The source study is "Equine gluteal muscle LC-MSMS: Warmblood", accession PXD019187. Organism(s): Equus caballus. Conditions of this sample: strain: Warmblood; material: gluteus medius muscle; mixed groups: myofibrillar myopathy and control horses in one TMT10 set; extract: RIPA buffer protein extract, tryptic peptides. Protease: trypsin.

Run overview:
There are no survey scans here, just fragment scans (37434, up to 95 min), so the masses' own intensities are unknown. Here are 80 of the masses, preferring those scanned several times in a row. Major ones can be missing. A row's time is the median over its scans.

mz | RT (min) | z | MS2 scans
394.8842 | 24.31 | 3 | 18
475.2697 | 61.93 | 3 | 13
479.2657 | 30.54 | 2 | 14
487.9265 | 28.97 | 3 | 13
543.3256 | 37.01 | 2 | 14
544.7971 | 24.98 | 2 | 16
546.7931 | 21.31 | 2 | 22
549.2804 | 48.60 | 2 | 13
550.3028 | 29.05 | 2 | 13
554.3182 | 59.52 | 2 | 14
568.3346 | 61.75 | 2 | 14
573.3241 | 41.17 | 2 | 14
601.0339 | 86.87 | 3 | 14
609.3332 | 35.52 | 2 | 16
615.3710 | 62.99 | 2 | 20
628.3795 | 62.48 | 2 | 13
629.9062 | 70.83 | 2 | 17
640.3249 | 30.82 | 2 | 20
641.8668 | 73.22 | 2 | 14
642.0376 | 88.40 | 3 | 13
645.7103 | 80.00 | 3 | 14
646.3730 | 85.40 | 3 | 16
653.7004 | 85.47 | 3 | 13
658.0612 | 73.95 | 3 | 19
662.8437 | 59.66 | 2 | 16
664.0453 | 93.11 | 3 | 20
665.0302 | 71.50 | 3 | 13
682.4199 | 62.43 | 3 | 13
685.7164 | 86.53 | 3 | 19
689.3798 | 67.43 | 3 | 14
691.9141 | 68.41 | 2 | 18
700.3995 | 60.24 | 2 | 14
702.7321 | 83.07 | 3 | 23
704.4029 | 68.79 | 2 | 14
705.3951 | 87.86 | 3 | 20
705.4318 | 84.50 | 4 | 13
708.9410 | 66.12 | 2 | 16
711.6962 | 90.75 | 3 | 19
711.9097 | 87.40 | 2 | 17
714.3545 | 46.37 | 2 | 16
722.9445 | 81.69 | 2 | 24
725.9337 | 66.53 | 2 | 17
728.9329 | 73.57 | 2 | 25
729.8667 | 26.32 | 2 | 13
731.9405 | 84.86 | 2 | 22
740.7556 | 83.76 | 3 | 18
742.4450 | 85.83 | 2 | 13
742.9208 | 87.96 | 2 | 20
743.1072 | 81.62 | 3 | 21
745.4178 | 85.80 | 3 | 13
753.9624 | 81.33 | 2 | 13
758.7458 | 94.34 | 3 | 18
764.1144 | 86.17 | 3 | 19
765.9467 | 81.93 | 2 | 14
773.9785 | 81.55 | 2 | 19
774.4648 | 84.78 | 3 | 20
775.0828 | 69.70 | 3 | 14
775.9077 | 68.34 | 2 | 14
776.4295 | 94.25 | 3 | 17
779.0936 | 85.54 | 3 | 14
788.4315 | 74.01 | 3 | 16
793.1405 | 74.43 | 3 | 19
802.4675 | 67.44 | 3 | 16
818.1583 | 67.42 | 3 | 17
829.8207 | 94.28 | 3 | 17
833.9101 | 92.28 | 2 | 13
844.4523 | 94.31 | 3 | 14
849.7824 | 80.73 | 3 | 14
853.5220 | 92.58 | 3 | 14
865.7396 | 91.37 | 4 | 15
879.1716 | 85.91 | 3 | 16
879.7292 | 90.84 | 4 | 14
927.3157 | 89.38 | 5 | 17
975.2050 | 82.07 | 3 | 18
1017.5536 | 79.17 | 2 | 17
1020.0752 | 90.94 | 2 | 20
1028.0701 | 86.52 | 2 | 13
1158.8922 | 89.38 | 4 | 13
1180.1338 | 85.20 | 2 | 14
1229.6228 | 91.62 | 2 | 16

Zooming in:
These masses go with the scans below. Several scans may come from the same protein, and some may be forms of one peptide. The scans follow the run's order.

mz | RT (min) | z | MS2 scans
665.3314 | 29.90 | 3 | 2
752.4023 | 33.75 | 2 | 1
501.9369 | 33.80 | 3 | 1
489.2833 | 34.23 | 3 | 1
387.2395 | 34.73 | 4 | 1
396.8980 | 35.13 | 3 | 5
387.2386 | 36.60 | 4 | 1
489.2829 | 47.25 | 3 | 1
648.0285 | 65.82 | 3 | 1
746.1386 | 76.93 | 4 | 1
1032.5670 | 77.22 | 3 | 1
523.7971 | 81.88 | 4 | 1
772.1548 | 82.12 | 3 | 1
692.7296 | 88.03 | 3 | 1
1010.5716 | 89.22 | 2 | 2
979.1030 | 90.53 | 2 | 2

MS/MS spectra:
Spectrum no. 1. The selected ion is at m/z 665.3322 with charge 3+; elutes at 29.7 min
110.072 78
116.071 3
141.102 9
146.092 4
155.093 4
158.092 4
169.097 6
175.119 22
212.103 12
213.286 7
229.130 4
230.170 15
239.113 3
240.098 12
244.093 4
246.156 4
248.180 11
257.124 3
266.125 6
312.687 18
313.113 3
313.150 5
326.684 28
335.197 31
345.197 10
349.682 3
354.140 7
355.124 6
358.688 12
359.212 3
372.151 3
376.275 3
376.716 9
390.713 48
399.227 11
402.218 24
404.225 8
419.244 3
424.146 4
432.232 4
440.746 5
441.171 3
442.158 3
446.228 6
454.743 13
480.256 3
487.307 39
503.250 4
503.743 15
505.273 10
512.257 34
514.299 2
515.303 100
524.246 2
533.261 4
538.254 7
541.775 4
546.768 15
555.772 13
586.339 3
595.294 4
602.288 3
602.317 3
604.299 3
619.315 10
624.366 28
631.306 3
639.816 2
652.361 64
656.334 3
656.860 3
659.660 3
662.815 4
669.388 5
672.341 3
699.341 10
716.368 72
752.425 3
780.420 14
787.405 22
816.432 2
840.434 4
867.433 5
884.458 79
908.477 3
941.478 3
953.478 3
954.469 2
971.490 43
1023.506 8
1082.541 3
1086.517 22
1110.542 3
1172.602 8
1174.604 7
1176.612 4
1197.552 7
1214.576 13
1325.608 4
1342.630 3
Peaks accounted for:
m/z 175.12: y(1)
m/z 246.16: y(2)
m/z 404.23: y(4)
m/z 505.27: y(5)
m/z 619.32: y(6)
m/z 716.37: y(7)
m/z 358.69: y(7)++
m/z 787.41: y(8)
m/z 884.46: y(9)
m/z 971.49: y(10)
m/z 1086.52: y(11)
m/z 1214.58: y(12)
m/z 1342.63: y(13)
m/z 345.20: b(1)
m/z 402.22: b(2)
m/z 515.30: b(3)
m/z 652.36: b(4)
m/z 326.68: b(4)++
m/z 780.42: b(5)
m/z 390.71: b(5)++
m/z 908.48: b(6)
m/z 454.74: b(6)++
m/z 1023.51: b(7)
m/z 512.26: b(7)++
m/z 1110.54: b(8)
m/z 555.77: b(8)++
m/z 604.30: b(9)++
m/z 639.82: b(10)++
m/z 158.09: y(1)-NH3
m/z 229.13: y(2)-NH3
m/z 602.29: y(6)-NH3
m/z 699.34: y(7)-NH3
m/z 349.68: y(7)-H2O++
m/z 867.43: y(9)-NH3
m/z 953.48: y(10)-H2O
m/z 954.47: y(10)-NH3
m/z 1197.55: y(12)-NH3
m/z 1325.61: y(13)-NH3
m/z 662.82: y(13)-H2O++
m/z 446.23: b(6)-NH3++
m/z 503.25: b(7)-H2O++
m/z 503.74: b(7)-NH3++
m/z 546.77: b(8)-H2O++
m/z 595.29: b(9)-H2O++
m/z 631.31: b(10)-NH3++
m/z 487.31: a(3)
m/z 624.37: a(4)
m/z 752.43: a(5)
m/z 1082.54: a(8)
m/z 659.66: p-NH3+++
m/z 141.10: PA-CO internal
m/z 169.10: PA internal
m/z 212.10: PN internal
m/z 244.09: QD internal
m/z 257.12: QQ internal
m/z 266.13: HQ internal
m/z 313.15: PNT internal
m/z 372.15: QQD internal
m/z 538.25: PAPNTG internal
m/z 110.07: imm. H
m/z 230.17: cleaved tag
Peptide call: [+229.1629]-DGLHQQDSPAPNTGTAR
Match confidence: confident
Runners-up: none

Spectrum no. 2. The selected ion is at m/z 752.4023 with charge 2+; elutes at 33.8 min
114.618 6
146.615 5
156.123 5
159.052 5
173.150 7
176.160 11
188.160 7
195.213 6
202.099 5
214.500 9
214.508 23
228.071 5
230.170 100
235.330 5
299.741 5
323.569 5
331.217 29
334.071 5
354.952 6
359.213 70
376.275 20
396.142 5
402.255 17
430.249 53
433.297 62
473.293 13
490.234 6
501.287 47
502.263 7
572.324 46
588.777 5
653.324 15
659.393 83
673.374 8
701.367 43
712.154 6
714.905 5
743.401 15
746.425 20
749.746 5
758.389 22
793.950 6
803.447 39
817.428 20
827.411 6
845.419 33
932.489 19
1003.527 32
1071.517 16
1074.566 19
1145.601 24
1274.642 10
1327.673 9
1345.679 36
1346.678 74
Peaks accounted for:
m/z 376.28: y(1)
m/z 433.30: y(2)
m/z 659.39: y(4)
m/z 746.43: y(5)
m/z 803.45: y(6)
m/z 932.49: y(7)
m/z 1003.53: y(8)
m/z 502.26: y(8)++
m/z 1074.57: y(9)
m/z 1145.60: y(10)
m/z 359.21: b(1)
m/z 430.25: b(2)
m/z 501.29: b(3)
m/z 572.32: b(4)
m/z 701.37: b(5)
m/z 758.39: b(6)
m/z 845.42: b(7)
m/z 1071.52: b(9)
m/z 827.41: b(7)-H2O
m/z 331.22: a(1)
m/z 402.26: a(2)
m/z 473.29: a(3)
m/z 673.37: a(5)
m/z 817.43: a(7)
m/z 743.40: p-H2O++
m/z 230.17: cleaved tag
Peptide call: [+229.1629]-EAAAEGSPEGK[+229.1629]
Match confidence: confident
Runners-up: none

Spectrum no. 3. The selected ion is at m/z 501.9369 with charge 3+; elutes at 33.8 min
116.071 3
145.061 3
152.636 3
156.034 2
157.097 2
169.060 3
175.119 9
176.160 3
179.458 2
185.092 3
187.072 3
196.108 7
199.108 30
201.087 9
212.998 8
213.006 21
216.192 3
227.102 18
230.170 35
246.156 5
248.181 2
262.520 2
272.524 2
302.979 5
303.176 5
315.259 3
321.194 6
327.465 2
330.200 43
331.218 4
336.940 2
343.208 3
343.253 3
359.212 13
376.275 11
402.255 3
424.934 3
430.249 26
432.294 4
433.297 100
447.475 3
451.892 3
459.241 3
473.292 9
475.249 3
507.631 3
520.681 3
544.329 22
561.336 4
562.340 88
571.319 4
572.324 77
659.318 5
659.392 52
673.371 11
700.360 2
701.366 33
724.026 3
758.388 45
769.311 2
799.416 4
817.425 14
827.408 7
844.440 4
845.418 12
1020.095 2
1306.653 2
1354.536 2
Same neutral mass as scan 2, at another charge and at about the same time. The peaks in common include that scan's b(2), b(4), b(5), b(6), b(7), y(1), y(2) and y(4).
Peaks accounted for:
m/z 376.28: y(1)
m/z 433.30: y(2)
m/z 562.34: y(3)
m/z 659.39: y(4)
m/z 330.20: y(4)++
m/z 359.21: b(1)
m/z 430.25: b(2)
m/z 572.32: b(4)
m/z 701.37: b(5)
m/z 758.39: b(6)
m/z 845.42: b(7)
m/z 544.33: y(3)-H2O
m/z 321.19: y(4)-H2O++
m/z 827.41: b(7)-H2O
m/z 331.22: a(1)
m/z 402.26: a(2)
m/z 473.29: a(3)
m/z 673.37: a(5)
m/z 817.43: a(7)
m/z 145.06: GS internal
m/z 157.10: SP-CO internal
m/z 169.06: EG-H2O internal
m/z 185.09: SP internal
m/z 187.07: EG internal
m/z 199.11: PE-CO internal
m/z 201.09: AE internal
m/z 227.10: PE internal
m/z 230.17: cleaved tag
Peptide call: [+229.1629]-EAAAEGSPEGK[+229.1629]
Match confidence: confident
Runners-up: none

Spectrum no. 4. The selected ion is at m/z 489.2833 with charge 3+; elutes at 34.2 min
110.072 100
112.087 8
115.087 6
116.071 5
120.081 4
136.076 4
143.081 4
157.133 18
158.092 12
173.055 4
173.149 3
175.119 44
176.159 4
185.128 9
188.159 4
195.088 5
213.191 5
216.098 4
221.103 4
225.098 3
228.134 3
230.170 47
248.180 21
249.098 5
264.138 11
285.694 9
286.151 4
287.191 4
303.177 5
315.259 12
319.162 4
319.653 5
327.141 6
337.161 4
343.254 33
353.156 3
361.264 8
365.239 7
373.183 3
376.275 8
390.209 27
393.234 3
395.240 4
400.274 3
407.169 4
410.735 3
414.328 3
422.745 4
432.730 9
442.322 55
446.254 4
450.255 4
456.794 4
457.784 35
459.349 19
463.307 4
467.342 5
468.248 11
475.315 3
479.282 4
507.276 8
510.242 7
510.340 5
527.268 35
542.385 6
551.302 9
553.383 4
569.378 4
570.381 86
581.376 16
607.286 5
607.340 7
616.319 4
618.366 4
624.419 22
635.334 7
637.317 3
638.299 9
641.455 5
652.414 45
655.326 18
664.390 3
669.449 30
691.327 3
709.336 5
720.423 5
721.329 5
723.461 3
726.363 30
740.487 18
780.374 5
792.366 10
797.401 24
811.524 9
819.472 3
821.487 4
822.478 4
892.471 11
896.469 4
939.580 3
Peaks accounted for:
m/z 175.12: y(1)
m/z 303.18: y(2)
m/z 390.21: y(3)
m/z 527.27: y(4)
m/z 264.14: y(4)++
m/z 655.33: y(5)
m/z 726.36: y(6)
m/z 797.40: y(7)
m/z 896.47: y(8)
m/z 343.25: b(1)
m/z 442.32: b(2)
m/z 570.38: b(3)
m/z 669.45: b(4)
m/z 740.49: b(5)
m/z 811.52: b(6)
m/z 939.58: b(7)
m/z 158.09: y(1)-NH3
m/z 286.15: y(2)-NH3
m/z 373.18: y(3)-NH3
m/z 510.24: y(4)-NH3
m/z 637.32: y(5)-H2O
m/z 638.30: y(5)-NH3
m/z 319.16: y(5)-H2O++
m/z 319.65: y(5)-NH3++
m/z 709.34: y(6)-NH3
m/z 780.37: y(7)-NH3
m/z 723.46: b(5)-NH3
m/z 315.26: a(1)
m/z 414.33: a(2)
m/z 542.39: a(3)
m/z 641.46: a(4)
m/z 115.09: AA-CO internal
m/z 143.08: AA internal
m/z 216.10: SQ internal
m/z 225.10: HS internal
m/z 228.13: VQ internal
m/z 337.16: AQH internal
m/z 353.16: QHS internal
m/z 110.07: imm. H
m/z 112.09: imm. R-NH3
m/z 230.17: cleaved tag
Peptide call: [+229.1629]-IVQVAAQHSQR
Match confidence: confident
Runners-up: none

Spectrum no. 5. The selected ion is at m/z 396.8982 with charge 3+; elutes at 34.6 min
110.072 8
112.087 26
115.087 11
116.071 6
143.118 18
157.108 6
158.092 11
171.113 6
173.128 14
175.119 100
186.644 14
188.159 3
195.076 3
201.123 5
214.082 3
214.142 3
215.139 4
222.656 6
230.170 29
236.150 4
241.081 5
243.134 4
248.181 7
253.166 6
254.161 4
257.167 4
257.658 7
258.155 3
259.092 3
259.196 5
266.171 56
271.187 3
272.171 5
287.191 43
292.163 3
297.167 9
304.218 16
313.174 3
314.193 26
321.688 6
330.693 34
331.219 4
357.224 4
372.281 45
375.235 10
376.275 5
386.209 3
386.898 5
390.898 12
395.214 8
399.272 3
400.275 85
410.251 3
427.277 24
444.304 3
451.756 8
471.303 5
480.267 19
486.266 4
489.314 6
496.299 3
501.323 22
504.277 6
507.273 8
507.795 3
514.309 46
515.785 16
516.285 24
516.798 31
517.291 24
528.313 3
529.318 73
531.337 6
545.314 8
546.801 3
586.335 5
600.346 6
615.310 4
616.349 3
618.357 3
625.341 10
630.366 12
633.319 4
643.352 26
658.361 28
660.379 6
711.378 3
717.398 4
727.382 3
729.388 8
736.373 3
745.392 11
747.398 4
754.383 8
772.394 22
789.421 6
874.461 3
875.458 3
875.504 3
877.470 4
Peaks accounted for:
m/z 175.12: y(1)
m/z 331.22: y(2)
m/z 444.30: y(3)
m/z 222.66: y(3)++
m/z 531.34: y(4)
m/z 266.17: y(4)++
m/z 660.38: y(5)
m/z 330.69: y(5)++
m/z 789.42: y(6)
m/z 395.21: y(6)++
m/z 451.76: y(7)++
m/z 287.19: b(1)
m/z 400.28: b(2)
m/z 529.32: b(3)
m/z 658.36: b(4)
m/z 745.39: b(5)
m/z 507.80: b(7)++
m/z 157.11: y(1)-H2O
m/z 158.09: y(1)-NH3
m/z 314.19: y(2)-NH3
m/z 427.28: y(3)-NH3
m/z 214.14: y(3)-NH3++
m/z 514.31: y(4)-NH3
m/z 257.17: y(4)-H2O++
m/z 257.66: y(4)-NH3++
m/z 643.35: y(5)-NH3
m/z 321.69: y(5)-H2O++
m/z 772.39: y(6)-NH3
m/z 386.21: y(6)-H2O++
m/z 727.38: b(5)-H2O
m/z 259.20: a(1)
m/z 372.28: a(2)
m/z 501.32: a(3)
m/z 630.37: a(4)
m/z 717.40: a(5)
m/z 390.90: p-H2O+++
m/z 173.13: SL-CO internal
m/z 201.12: SL internal
m/z 215.14: IE-CO internal
m/z 241.08: EE-H2O internal
m/z 243.13: IE internal
m/z 259.09: EE internal
m/z 357.22: SLR internal
m/z 486.27: ESLR internal
m/z 112.09: imm. R-NH3
m/z 230.17: cleaved tag
m/z 258.16: y(4)-NH3++ M+1
Peptide call: [+229.1629]-GIEESLRR
Match confidence: confident
Runners-up: none

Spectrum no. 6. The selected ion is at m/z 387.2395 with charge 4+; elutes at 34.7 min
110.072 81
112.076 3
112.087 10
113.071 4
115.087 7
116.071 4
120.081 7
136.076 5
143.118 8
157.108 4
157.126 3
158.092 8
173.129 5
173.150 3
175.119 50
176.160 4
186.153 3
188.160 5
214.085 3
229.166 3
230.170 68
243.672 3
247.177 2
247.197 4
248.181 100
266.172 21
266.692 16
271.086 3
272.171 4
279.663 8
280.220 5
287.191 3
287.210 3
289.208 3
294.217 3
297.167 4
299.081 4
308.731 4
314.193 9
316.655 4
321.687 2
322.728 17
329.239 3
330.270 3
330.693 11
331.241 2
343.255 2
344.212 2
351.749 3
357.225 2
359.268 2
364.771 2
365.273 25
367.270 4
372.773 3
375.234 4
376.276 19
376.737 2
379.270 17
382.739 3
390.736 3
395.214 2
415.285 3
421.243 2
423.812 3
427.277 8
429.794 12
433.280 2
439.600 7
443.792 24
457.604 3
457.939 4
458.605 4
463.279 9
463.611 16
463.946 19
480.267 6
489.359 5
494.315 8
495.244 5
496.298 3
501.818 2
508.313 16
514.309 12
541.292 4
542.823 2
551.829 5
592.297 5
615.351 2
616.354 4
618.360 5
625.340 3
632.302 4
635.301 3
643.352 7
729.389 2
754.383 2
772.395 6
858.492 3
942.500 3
Against scan 5, this peptide measures about 357.26 Da heavier. Shared peaks include that scan's y(1), y(4)++, y(5)++ and y(6)++.
Peaks accounted for:
m/z 175.12: y(1)
m/z 266.17: y(4)++
m/z 330.69: y(5)++
m/z 395.21: y(6)++
m/z 480.27: y(8)++
m/z 294.22: b(1)++
m/z 322.73: b(2)++
m/z 379.27: b(3)++
m/z 443.79: b(4)++
m/z 508.31: b(5)++
m/z 551.83: b(6)++
m/z 157.11: y(1)-H2O
m/z 158.09: y(1)-NH3
m/z 314.19: y(2)-NH3
m/z 427.28: y(3)-NH3
m/z 514.31: y(4)-NH3
m/z 643.35: y(5)-NH3
m/z 321.69: y(5)-H2O++
m/z 772.40: y(6)-NH3
m/z 942.50: y(8)-NH3
m/z 542.82: b(6)-H2O++
m/z 382.74: p-H2O++++
m/z 357.23: SLR internal
m/z 112.09: imm. R-NH3
m/z 230.17: cleaved tag
Peptide call: [+229.1629]-K[+229.1629]GIEESLRR
Match confidence: confident
Runners-up: none

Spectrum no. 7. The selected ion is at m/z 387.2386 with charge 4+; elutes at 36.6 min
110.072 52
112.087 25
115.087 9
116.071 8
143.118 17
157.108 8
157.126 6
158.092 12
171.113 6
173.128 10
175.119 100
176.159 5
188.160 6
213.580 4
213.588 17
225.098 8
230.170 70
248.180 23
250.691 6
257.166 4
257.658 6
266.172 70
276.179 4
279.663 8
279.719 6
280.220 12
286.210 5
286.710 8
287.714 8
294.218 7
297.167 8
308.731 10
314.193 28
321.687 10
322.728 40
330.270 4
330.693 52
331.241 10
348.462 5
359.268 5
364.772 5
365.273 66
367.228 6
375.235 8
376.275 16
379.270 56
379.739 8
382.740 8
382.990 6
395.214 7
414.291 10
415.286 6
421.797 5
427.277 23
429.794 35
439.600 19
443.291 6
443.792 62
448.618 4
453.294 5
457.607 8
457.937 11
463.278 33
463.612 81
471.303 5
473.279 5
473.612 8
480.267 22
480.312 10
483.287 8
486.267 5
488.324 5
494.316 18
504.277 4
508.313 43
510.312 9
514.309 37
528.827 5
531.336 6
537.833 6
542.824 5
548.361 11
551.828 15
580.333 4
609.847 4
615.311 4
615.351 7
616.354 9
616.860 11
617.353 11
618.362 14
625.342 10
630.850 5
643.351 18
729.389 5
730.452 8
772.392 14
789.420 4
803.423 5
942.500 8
The same precursor as scan 6, but 2 min later. Shared peaks include scan 6's b(4)++, b(5)++, b(6)++, y(1), y(4)++, y(5)++, y(6)++ and y(8)++.
Peaks accounted for:
m/z 175.12: y(1)
m/z 531.34: y(4)
m/z 266.17: y(4)++
m/z 330.69: y(5)++
m/z 789.42: y(6)
m/z 395.21: y(6)++
m/z 480.27: y(8)++
m/z 294.22: b(1)++
m/z 322.73: b(2)++
m/z 379.27: b(3)++
m/z 443.79: b(4)++
m/z 508.31: b(5)++
m/z 551.83: b(6)++
m/z 157.11: y(1)-H2O
m/z 158.09: y(1)-NH3
m/z 314.19: y(2)-NH3
m/z 427.28: y(3)-NH3
m/z 514.31: y(4)-NH3
m/z 257.17: y(4)-H2O++
m/z 257.66: y(4)-NH3++
m/z 643.35: y(5)-NH3
m/z 321.69: y(5)-H2O++
m/z 772.39: y(6)-NH3
m/z 942.50: y(8)-NH3
m/z 542.82: b(6)-H2O++
m/z 382.74: p-H2O++++
m/z 382.99: p-NH3++++
m/z 143.12: GI-CO internal
m/z 171.11: GI internal
m/z 486.27: ESLR internal
m/z 112.09: imm. R-NH3
m/z 230.17: cleaved tag
Peptide call: [+229.1629]-K[+229.1629]GIEESLRR
Match confidence: confident
Runners-up: none

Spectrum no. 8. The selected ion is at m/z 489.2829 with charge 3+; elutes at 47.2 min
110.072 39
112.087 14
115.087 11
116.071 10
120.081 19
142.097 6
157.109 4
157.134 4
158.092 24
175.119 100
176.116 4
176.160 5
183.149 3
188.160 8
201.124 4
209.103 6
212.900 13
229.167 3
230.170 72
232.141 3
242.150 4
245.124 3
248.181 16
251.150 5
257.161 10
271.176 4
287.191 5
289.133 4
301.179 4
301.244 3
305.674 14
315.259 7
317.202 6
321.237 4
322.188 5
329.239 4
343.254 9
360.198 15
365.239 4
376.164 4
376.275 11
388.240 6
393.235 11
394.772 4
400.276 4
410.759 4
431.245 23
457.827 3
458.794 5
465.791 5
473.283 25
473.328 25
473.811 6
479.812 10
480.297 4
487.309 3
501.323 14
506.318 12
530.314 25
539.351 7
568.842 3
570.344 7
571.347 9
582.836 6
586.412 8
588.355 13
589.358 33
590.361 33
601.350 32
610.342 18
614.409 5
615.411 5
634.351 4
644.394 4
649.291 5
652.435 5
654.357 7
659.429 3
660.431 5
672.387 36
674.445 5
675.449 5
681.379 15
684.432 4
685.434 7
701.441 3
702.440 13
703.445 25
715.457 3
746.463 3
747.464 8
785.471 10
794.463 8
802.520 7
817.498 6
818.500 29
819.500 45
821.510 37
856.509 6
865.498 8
Peaks accounted for:
m/z 175.12: y(1)
m/z 232.14: y(2)
m/z 360.20: y(3)
m/z 473.28: y(4)
m/z 610.34: y(5)
m/z 305.67: y(5)++
m/z 681.38: y(6)
m/z 794.46: y(7)
m/z 865.50: y(8)
m/z 317.20: b(1)
m/z 431.25: b(2)
m/z 530.31: b(3)
m/z 601.35: b(4)
m/z 672.39: b(5)
m/z 785.47: b(6)
m/z 856.51: b(7)
m/z 157.11: y(1)-H2O
m/z 158.09: y(1)-NH3
m/z 644.39: a(5)
m/z 242.15: VAA internal
m/z 322.19: LAH internal
m/z 110.07: imm. H
m/z 112.09: imm. R-NH3
m/z 230.17: cleaved tag
Peptide call: [+229.1629]-SNVAALAHLQGR
Match confidence: confident
Runners-up: none

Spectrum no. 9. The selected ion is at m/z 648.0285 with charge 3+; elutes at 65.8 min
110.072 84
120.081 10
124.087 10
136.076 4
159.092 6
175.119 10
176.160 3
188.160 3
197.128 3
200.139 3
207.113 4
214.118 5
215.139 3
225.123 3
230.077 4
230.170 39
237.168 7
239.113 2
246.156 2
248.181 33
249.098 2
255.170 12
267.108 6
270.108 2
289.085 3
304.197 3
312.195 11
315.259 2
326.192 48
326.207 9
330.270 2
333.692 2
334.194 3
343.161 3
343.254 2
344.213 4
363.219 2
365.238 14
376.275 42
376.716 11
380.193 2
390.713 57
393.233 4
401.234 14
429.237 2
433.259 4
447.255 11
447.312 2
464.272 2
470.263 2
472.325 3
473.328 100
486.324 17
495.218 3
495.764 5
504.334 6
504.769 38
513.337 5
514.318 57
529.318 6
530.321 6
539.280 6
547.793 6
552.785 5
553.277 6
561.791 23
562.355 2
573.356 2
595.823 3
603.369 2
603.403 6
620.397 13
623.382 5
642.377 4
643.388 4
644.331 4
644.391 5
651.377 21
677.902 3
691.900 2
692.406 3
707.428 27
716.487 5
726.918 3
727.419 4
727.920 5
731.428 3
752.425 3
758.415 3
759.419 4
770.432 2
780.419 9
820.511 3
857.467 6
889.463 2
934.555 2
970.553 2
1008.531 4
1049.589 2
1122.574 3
Peaks accounted for:
m/z 376.28: y(1)
m/z 473.33: y(2)
m/z 237.17: y(2)++
m/z 620.40: y(3)
m/z 707.43: y(4)
m/z 820.51: y(5)
m/z 934.56: y(6)
m/z 1049.59: y(7)
m/z 344.21: b(1)
m/z 401.23: b(2)
m/z 514.32: b(3)
m/z 651.38: b(4)
m/z 326.19: b(4)++
m/z 780.42: b(5)
m/z 390.71: b(5)++
m/z 447.26: b(6)++
m/z 1008.53: b(7)
m/z 504.77: b(7)++
m/z 1122.57: b(8)
m/z 561.79: b(8)++
m/z 603.37: y(3)-NH3
m/z 495.76: b(7)-H2O++
m/z 552.79: b(8)-H2O++
m/z 553.28: b(8)-NH3++
m/z 486.32: a(3)
m/z 623.38: a(4)
m/z 752.43: a(5)
m/z 230.08: DN internal
m/z 239.11: HE-CO internal
m/z 249.10: HE-H2O internal
m/z 267.11: HE internal
m/z 343.16: LDN internal
m/z 380.19: IHE internal
m/z 495.22: HELD internal
m/z 110.07: imm. H
m/z 120.08: imm. F
m/z 230.17: cleaved tag
Peptide call: [+229.1629]-NGIHELDNISFPK[+229.1629]
Match confidence: confident
Runners-up: none

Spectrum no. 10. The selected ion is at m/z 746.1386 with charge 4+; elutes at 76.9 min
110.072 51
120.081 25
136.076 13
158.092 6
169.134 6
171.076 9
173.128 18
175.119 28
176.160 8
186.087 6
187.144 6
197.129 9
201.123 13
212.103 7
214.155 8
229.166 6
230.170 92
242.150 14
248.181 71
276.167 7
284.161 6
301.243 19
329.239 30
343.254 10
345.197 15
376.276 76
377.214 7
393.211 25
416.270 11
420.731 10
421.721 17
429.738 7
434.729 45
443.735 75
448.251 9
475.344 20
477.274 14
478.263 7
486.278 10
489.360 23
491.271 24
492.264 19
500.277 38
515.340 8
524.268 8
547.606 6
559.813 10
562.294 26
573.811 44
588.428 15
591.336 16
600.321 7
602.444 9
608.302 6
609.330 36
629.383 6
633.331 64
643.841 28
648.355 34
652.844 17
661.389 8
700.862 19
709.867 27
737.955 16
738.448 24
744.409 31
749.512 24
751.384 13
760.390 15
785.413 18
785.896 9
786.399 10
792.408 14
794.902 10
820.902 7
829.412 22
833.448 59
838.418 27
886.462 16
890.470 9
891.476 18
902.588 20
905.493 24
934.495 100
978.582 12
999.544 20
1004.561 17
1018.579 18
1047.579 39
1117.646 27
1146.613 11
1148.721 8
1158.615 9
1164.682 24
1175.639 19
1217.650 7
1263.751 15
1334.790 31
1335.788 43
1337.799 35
Peaks accounted for:
m/z 175.12: y(1)
m/z 276.17: y(2)
m/z 377.21: y(3)
m/z 448.25: y(4)
m/z 562.29: y(5)
m/z 633.33: y(6)
m/z 833.45: y(8)
m/z 934.50: y(9)
m/z 1047.58: y(10)
m/z 1175.64: y(11)
m/z 648.36: b(4)
m/z 785.41: b(5)
m/z 393.21: b(5)++
m/z 886.46: b(6)
m/z 443.74: b(6)++
m/z 999.54: b(7)
m/z 500.28: b(7)++
m/z 1146.61: b(8)
m/z 573.81: b(8)++
m/z 1217.65: b(9)
m/z 609.33: b(9)++
m/z 652.84: b(10)++
m/z 709.87: b(11)++
m/z 760.39: b(12)++
m/z 158.09: y(1)-NH3
m/z 1158.62: y(11)-NH3
m/z 434.73: b(6)-H2O++
m/z 491.27: b(7)-H2O++
m/z 600.32: b(9)-H2O++
m/z 643.84: b(10)-H2O++
m/z 700.86: b(11)-H2O++
m/z 751.38: b(12)-H2O++
m/z 794.90: b(13)-H2O++
m/z 838.42: b(14)-H2O++
m/z 173.13: SL-CO internal
m/z 186.09: AN internal
m/z 201.12: SL internal
m/z 214.16: LQ-CO internal
m/z 242.15: LQ internal
m/z 110.07: imm. H
m/z 120.08: imm. F
m/z 230.17: cleaved tag
Peptide call: [+229.1629]-FAAEHTIFASNTSSLQITSIANATTR
Match confidence: confident
Runners-up: none
Probable second peptide in the scan: [+229.1629]-VSVNDFIIK[+229.1629] [z=2] - y(1) 376.28, b(2) 416.27, y(2) 489.36, b(3) 515.34, y(3) 602.44, b(4) 629.38, b(5) 744.41, y(4) 749.51, b(6) 891.48, y(6) 978.58, b(7) 1004.56, b(8) 1117.65, y(8) 1164.68

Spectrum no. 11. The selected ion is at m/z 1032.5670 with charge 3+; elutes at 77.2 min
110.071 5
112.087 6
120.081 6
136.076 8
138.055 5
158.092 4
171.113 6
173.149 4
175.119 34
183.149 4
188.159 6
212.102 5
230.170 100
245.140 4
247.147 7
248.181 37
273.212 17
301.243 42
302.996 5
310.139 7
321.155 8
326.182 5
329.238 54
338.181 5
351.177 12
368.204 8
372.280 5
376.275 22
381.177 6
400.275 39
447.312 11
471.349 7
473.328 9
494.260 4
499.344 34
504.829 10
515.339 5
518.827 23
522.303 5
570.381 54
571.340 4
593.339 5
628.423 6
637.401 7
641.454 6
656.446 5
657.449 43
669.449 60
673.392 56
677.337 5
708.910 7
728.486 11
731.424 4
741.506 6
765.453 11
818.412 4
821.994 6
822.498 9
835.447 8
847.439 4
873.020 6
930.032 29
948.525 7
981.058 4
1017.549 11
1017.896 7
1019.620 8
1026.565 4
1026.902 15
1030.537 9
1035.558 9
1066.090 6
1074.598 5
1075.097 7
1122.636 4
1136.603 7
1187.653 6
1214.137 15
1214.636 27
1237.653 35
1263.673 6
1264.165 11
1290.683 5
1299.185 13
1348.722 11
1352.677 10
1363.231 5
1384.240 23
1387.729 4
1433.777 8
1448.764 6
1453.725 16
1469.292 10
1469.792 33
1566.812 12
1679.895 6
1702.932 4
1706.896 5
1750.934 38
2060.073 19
Peaks accounted for:
m/z 175.12: y(1)
m/z 338.18: y(2)
m/z 522.30: y(4)
m/z 593.34: y(5)
m/z 835.45: y(7)
m/z 948.53: y(8)
m/z 1035.56: y(9)
m/z 1136.60: y(10)
m/z 1237.65: y(11)
m/z 1352.68: y(12)
m/z 1453.73: y(13)
m/z 1566.81: y(14)
m/z 1679.90: y(15)
m/z 1750.93: y(16)
m/z 2060.07: y(19)
m/z 1030.54: y(19)++
m/z 1214.14: y(22)++
m/z 1263.67: y(23)++
m/z 1299.19: y(24)++
m/z 1348.72: y(25)++
m/z 1384.24: y(26)++
m/z 329.24: b(1)
m/z 400.28: b(2)
m/z 499.34: b(3)
m/z 570.38: b(4)
m/z 669.45: b(5)
m/z 518.83: b(8)++
m/z 673.39: b(11)++
m/z 708.91: b(12)++
m/z 765.45: b(13)++
m/z 821.99: b(14)++
m/z 930.03: b(16)++
m/z 1074.60: b(19)++
m/z 158.09: y(1)-NH3
m/z 321.16: y(2)-NH3
m/z 818.41: y(7)-NH3
m/z 1017.55: y(9)-H2O
m/z 1290.68: y(24)-NH3++
m/z 1019.62: b(8)-NH3
m/z 1066.09: b(19)-NH3++
m/z 301.24: a(1)
m/z 372.28: a(2)
m/z 471.35: a(3)
m/z 641.45: a(5)
m/z 1026.57: p-H2O+++
m/z 1026.90: p-NH3+++
m/z 171.11: AV internal
m/z 212.10: PN internal
m/z 310.14: PPD internal
m/z 368.20: PNR internal
m/z 381.18: PPDA internal
m/z 494.26: PPDAI internal
m/z 677.34: PNRPPD internal
m/z 112.09: imm. R-NH3
m/z 136.08: imm. Y
m/z 230.17: cleaved tag
m/z 822.50: b(14)++ M+1
m/z 1075.10: b(19)++ M+1
m/z 1214.64: y(22)++ M+1
m/z 1264.17: y(23)++ M+1
Peptide call: [+229.1629]-VAVAVPNRPPDAILTDTTSLNQAALYR
Match confidence: confident
Runners-up: none

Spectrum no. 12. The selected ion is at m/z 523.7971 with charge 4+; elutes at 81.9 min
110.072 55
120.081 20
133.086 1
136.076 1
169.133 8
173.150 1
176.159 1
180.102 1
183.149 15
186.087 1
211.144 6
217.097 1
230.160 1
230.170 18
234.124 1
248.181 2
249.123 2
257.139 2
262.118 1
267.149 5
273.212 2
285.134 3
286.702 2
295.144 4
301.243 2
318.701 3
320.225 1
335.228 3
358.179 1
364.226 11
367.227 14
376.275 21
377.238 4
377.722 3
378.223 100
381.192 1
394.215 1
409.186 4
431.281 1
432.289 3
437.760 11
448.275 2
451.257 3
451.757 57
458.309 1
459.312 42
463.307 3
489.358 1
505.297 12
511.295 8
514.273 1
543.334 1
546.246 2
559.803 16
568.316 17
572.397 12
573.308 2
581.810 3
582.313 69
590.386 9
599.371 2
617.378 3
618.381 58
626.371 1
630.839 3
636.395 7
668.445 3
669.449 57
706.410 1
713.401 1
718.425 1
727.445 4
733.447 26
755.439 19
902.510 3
Peaks accounted for:
m/z 376.28: y(1)
m/z 636.40: y(3)
m/z 318.70: y(3)++
m/z 733.45: y(4)
m/z 367.23: y(4)++
m/z 377.24: b(1)
m/z 448.28: b(2)
m/z 505.30: b(3)
m/z 618.38: b(4)
m/z 755.44: b(5)
m/z 378.22: b(5)++
m/z 902.51: b(6)
m/z 451.76: b(6)++
m/z 582.31: b(8)++
m/z 630.84: b(9)++
m/z 459.31: y(2)-CH4SO
m/z 572.40: y(3)-CH4SO
m/z 286.70: y(3)-CH4SO++
m/z 669.45: y(4)-CH4SO
m/z 335.23: y(4)-CH4SO++
m/z 573.31: b(8)-H2O++
m/z 590.39: a(4)
m/z 727.45: a(5)
m/z 183.15: PL-CO internal
m/z 211.14: PL internal
m/z 234.12: FN-CO internal
m/z 257.14: HF-CO internal
m/z 262.12: FN internal
m/z 267.15: FF-CO internal
m/z 285.13: HF internal
m/z 295.14: FF internal
m/z 358.18: PLM[+15.9949] internal
m/z 409.19: FFN internal
m/z 546.25: HFFN internal
m/z 110.07: imm. H
m/z 120.08: imm. F
m/z 230.17: cleaved tag
Peptide call: [+229.1629]-FAGLHFFNPVPLM[+15.9949]K[+229.1629]
Match confidence: confident
Runners-up: none

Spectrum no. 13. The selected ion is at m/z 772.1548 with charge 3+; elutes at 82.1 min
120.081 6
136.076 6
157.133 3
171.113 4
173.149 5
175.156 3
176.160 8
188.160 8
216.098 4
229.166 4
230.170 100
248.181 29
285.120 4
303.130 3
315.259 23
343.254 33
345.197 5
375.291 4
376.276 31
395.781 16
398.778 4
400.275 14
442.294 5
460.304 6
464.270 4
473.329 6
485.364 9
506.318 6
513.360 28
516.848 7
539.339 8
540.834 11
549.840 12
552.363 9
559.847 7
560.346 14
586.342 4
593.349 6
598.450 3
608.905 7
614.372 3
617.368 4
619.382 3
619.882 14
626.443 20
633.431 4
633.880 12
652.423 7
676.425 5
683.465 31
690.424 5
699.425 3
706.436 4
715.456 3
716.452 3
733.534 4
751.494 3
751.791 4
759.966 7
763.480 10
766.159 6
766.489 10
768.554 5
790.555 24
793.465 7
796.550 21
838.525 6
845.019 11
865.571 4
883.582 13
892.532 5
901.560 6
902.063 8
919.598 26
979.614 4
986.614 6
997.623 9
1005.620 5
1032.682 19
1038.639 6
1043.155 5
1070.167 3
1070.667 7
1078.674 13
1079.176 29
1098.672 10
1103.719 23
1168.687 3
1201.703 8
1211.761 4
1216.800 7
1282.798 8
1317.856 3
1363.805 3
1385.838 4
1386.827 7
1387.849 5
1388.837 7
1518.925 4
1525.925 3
Peaks accounted for:
m/z 376.28: y(1)
m/z 733.53: y(2)
m/z 790.56: y(3)
m/z 395.78: y(3)++
m/z 919.60: y(4)
m/z 460.30: y(4)++
m/z 1032.68: y(5)
m/z 516.85: y(5)++
m/z 1103.72: y(6)
m/z 552.36: y(6)++
m/z 1216.80: y(7)
m/z 608.91: y(7)++
m/z 1317.86: y(8)
m/z 716.45: y(9)++
m/z 1518.93: y(10)
m/z 759.97: y(10)++
m/z 845.02: y(12)++
m/z 901.56: y(13)++
m/z 986.61: y(15)++
m/z 343.25: b(1)
m/z 400.28: b(2)
m/z 513.36: b(3)
m/z 626.44: b(4)
m/z 683.47: b(5)
m/z 796.55: b(6)
m/z 883.58: b(7)
m/z 997.62: b(8)
m/z 1098.67: b(9)
m/z 1211.76: b(10)
m/z 1282.80: b(11)
m/z 865.57: b(7)-H2O
m/z 979.61: b(8)-H2O
m/z 315.26: a(1)
m/z 485.36: a(3)
m/z 598.45: a(4)
m/z 768.55: a(6)
m/z 1070.67: a(9)
m/z 766.16: p-H2O+++
m/z 766.49: p-NH3+++
m/z 171.11: GL internal
m/z 216.10: NT internal
m/z 285.12: SNT-H2O internal
m/z 303.13: SNT internal
m/z 230.17: cleaved tag
m/z 902.06: y(13)++ M+1
Peptide call: [+229.1629]-LGLLGLSNTLAIEGK[+229.1629]K[+229.1629]
Match confidence: confident
Runners-up: none
Probable second peptide in the scan: [+229.1629]-LYSLSVLYK[+229.1629] [z=2] - b(2) 506.32, y(2) 539.34, b(3) 593.35, y(3) 652.42, b(4) 706.44, y(4) 751.49, b(5) 793.47, y(5) 838.53, b(6) 892.53, b(7) 1005.62, y(7) 1038.64, b(8) 1168.69, y(8) 1201.70

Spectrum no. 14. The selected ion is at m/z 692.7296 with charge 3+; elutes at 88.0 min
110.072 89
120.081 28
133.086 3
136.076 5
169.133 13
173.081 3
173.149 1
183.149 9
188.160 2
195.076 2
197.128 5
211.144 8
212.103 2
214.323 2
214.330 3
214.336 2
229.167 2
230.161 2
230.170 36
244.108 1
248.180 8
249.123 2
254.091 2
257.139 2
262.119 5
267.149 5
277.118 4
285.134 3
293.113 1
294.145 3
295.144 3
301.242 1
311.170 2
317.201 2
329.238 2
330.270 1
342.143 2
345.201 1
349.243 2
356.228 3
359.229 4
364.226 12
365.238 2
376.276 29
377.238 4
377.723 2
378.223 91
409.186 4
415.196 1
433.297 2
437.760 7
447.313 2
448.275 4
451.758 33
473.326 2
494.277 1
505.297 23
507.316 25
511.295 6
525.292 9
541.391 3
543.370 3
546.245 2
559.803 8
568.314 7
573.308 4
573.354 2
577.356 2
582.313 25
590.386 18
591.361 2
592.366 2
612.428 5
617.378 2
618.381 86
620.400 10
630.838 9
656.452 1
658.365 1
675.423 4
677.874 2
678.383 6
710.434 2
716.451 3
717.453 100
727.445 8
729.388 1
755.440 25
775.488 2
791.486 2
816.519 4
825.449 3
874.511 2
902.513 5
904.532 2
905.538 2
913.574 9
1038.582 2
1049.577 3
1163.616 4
Relative to scan 12, the neutral mass is about 15.99 Da lighter. The peaks in common include scan 12's b(4), b(5), b(5)++, b(6), b(6)++, b(8)++, b(9)++ and y(1). Shifted by that mass, divided by the ion's charge: that scan's y(3) to 620.40, y(4) to 717.45, y(4)++ to 359.23.
Peaks accounted for:
m/z 376.28: y(1)
m/z 507.32: y(2)
m/z 620.40: y(3)
m/z 717.45: y(4)
m/z 359.23: y(4)++
m/z 816.52: y(5)
m/z 913.57: y(6)
m/z 377.24: b(1)
m/z 448.28: b(2)
m/z 505.30: b(3)
m/z 618.38: b(4)
m/z 755.44: b(5)
m/z 378.22: b(5)++
m/z 902.51: b(6)
m/z 451.76: b(6)++
m/z 1049.58: b(7)
m/z 525.29: b(7)++
m/z 1163.62: b(8)
m/z 582.31: b(8)++
m/z 630.84: b(9)++
m/z 573.31: b(8)-H2O++
m/z 349.24: a(1)
m/z 590.39: a(4)
m/z 727.45: a(5)
m/z 874.51: a(6)
m/z 169.13: PV-CO internal
m/z 183.15: PL-CO internal
m/z 197.13: PV internal
m/z 211.14: PL internal
m/z 212.10: NP internal
m/z 257.14: HF-CO internal
m/z 262.12: FN internal
m/z 267.15: FF-CO internal
m/z 285.13: HF internal
m/z 295.14: FF internal
m/z 311.17: NPV internal
m/z 409.19: FFN internal
m/z 546.25: HFFN internal
m/z 110.07: imm. H
m/z 120.08: imm. F
m/z 230.17: cleaved tag
Peptide call: [+229.1629]-FAGLHFFNPVPLMK[+229.1629]
Match confidence: confident
Runners-up: none

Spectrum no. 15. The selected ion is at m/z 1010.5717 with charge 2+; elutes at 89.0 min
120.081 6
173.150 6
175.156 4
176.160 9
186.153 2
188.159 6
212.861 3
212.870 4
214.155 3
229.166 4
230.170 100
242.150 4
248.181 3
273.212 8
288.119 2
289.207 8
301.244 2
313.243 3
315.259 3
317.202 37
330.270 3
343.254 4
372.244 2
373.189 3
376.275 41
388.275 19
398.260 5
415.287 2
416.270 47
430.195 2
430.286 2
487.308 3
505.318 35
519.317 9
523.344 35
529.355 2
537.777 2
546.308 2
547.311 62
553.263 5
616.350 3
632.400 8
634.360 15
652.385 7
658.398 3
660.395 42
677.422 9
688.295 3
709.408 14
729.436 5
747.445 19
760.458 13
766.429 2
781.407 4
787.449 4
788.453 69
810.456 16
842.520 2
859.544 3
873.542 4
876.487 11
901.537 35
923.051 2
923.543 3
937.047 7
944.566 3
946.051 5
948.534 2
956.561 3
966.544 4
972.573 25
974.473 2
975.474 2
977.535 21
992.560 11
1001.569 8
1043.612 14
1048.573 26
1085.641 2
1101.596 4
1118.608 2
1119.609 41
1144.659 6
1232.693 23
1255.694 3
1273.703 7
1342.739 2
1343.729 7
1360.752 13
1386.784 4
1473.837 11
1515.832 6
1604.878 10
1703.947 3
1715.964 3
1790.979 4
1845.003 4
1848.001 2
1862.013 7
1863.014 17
Peaks accounted for: no assignments
Peptide call: not identified

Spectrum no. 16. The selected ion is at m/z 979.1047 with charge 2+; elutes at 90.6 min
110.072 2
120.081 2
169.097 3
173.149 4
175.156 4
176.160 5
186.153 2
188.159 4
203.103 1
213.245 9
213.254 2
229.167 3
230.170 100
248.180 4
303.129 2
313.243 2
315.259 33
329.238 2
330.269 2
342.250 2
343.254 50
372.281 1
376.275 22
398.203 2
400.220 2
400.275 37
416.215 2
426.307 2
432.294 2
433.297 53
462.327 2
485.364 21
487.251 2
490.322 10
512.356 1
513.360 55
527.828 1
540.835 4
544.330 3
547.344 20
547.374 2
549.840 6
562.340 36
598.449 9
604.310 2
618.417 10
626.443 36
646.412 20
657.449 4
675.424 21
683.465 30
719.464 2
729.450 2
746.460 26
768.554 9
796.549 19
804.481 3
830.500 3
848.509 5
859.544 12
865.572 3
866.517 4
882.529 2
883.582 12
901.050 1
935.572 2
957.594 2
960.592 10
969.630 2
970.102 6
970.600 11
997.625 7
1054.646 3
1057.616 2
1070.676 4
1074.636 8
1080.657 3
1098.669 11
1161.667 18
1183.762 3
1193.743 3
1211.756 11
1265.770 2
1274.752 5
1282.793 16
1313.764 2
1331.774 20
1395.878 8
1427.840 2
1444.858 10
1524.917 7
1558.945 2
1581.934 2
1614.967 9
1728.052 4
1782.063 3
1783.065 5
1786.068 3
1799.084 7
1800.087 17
Relative to scan 13, this peptide measures about 357.25 Da lighter. Shared peaks include scan 13's b(5), b(6), b(7), b(8), b(9), b(10), b(11) and y(1). Shifted by that mass: scan 13's y(3) to 433.30 (y(2) here), y(4) to 562.34 (y(3) here), y(5) to 675.42 (y(4) here), y(6) to 746.46 (y(5) here), y(7) to 859.54 (y(6) here).
Peaks accounted for:
m/z 376.28: y(1)
m/z 433.30: y(2)
m/z 562.34: y(3)
m/z 675.42: y(4)
m/z 746.46: y(5)
m/z 859.54: y(6)
m/z 960.59: y(7)
m/z 1074.64: y(8)
m/z 1161.67: y(9)
m/z 1274.75: y(10)
m/z 1331.77: y(11)
m/z 1444.86: y(12)
m/z 1614.97: y(14)
m/z 343.25: b(1)
m/z 400.28: b(2)
m/z 513.36: b(3)
m/z 626.44: b(4)
m/z 683.47: b(5)
m/z 796.55: b(6)
m/z 883.58: b(7)
m/z 997.63: b(8)
m/z 1098.67: b(9)
m/z 1211.76: b(10)
m/z 1282.79: b(11)
m/z 1395.88: b(12)
m/z 1524.92: b(13)
m/z 1581.93: b(14)
m/z 544.33: y(3)-H2O
m/z 1057.62: y(8)-NH3
m/z 1313.76: y(11)-H2O
m/z 1427.84: y(12)-NH3
m/z 865.57: b(7)-H2O
m/z 1080.66: b(9)-H2O
m/z 1193.74: b(10)-H2O
m/z 1265.77: b(11)-NH3
m/z 315.26: a(1)
m/z 372.28: a(2)
m/z 485.36: a(3)
m/z 598.45: a(4)
m/z 768.55: a(6)
m/z 969.63: a(8)
m/z 1070.68: a(9)
m/z 1183.76: a(10)
m/z 970.10: p-H2O++
m/z 970.60: p-NH3++
m/z 303.13: SNT internal
m/z 400.22: NTLA internal
m/z 416.22: LSNT internal
m/z 230.17: cleaved tag
Peptide call: [+229.1629]-LGLLGLSNTLAIEGK[+229.1629]
Match confidence: confident
Runners-up: none

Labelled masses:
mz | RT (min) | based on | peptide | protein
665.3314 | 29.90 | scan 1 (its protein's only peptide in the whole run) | [+229.1629]-DGLHQQDSPAPNTGTAR | Complement C5 (A0A9L0RMF3) (rests on one peptide)
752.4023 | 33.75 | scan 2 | [+229.1629]-EAAAEGSPEGK[+229.1629] | JSRP1
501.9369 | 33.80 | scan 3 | [+229.1629]-EAAAEGSPEGK[+229.1629] | JSRP1
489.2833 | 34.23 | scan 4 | [+229.1629]-IVQVAAQHSQR | PDE4C
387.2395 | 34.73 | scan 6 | [+229.1629]-K[+229.1629]GIEESLRR | HADH
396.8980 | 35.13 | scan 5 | [+229.1629]-GIEESLRR | HADH
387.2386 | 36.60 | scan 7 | [+229.1629]-K[+229.1629]GIEESLRR | HADH
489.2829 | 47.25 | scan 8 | [+229.1629]-SNVAALAHLQGR | PDE4C
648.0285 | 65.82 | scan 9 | [+229.1629]-NGIHELDNISFPK[+229.1629] | PSMB2
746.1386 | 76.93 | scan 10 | [+229.1629]-FAAEHTIFASNTSSLQITSIANATTR | HADH
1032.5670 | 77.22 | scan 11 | [+229.1629]-VAVAVPNRPPDAILTDTTSLNQAALYR | HSD17B4
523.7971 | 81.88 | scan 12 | [+229.1629]-FAGLHFFNPVPLM[+15.9949]K[+229.1629] | HADH
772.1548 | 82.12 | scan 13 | [+229.1629]-LGLLGLSNTLAIEGK[+229.1629]K[+229.1629] | HSD17B4
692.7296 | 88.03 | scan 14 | [+229.1629]-FAGLHFFNPVPLMK[+229.1629] | HADH
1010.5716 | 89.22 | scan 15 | unknown | -
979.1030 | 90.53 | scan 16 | [+229.1629]-LGLLGLSNTLAIEGK[+229.1629] | HSD17B4

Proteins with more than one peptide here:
- Scans 4 and 8: 2 peptides of Phosphodiesterase (PDE4C, A0A5F5PTQ5). These scans cover residues 74-84 and 135-146 of its 696 residues.
- Scans 5, 6, 7, 10, 12 and 14: 4 peptides of Hydroxyacyl-coenzyme A dehydrogenase, mitochondrial (HADH, A0A9L0SG04). These scans cover residues 48-56, 117-142 and 146-159 of its 294 residues.
- Scans 11, 13 and 16: 3 peptides of Peroxisomal multifunctional enzyme type 2 (HSD17B4, A0A3Q2LE65). These scans cover residues 284-299 and 570-596 of its 826 residues.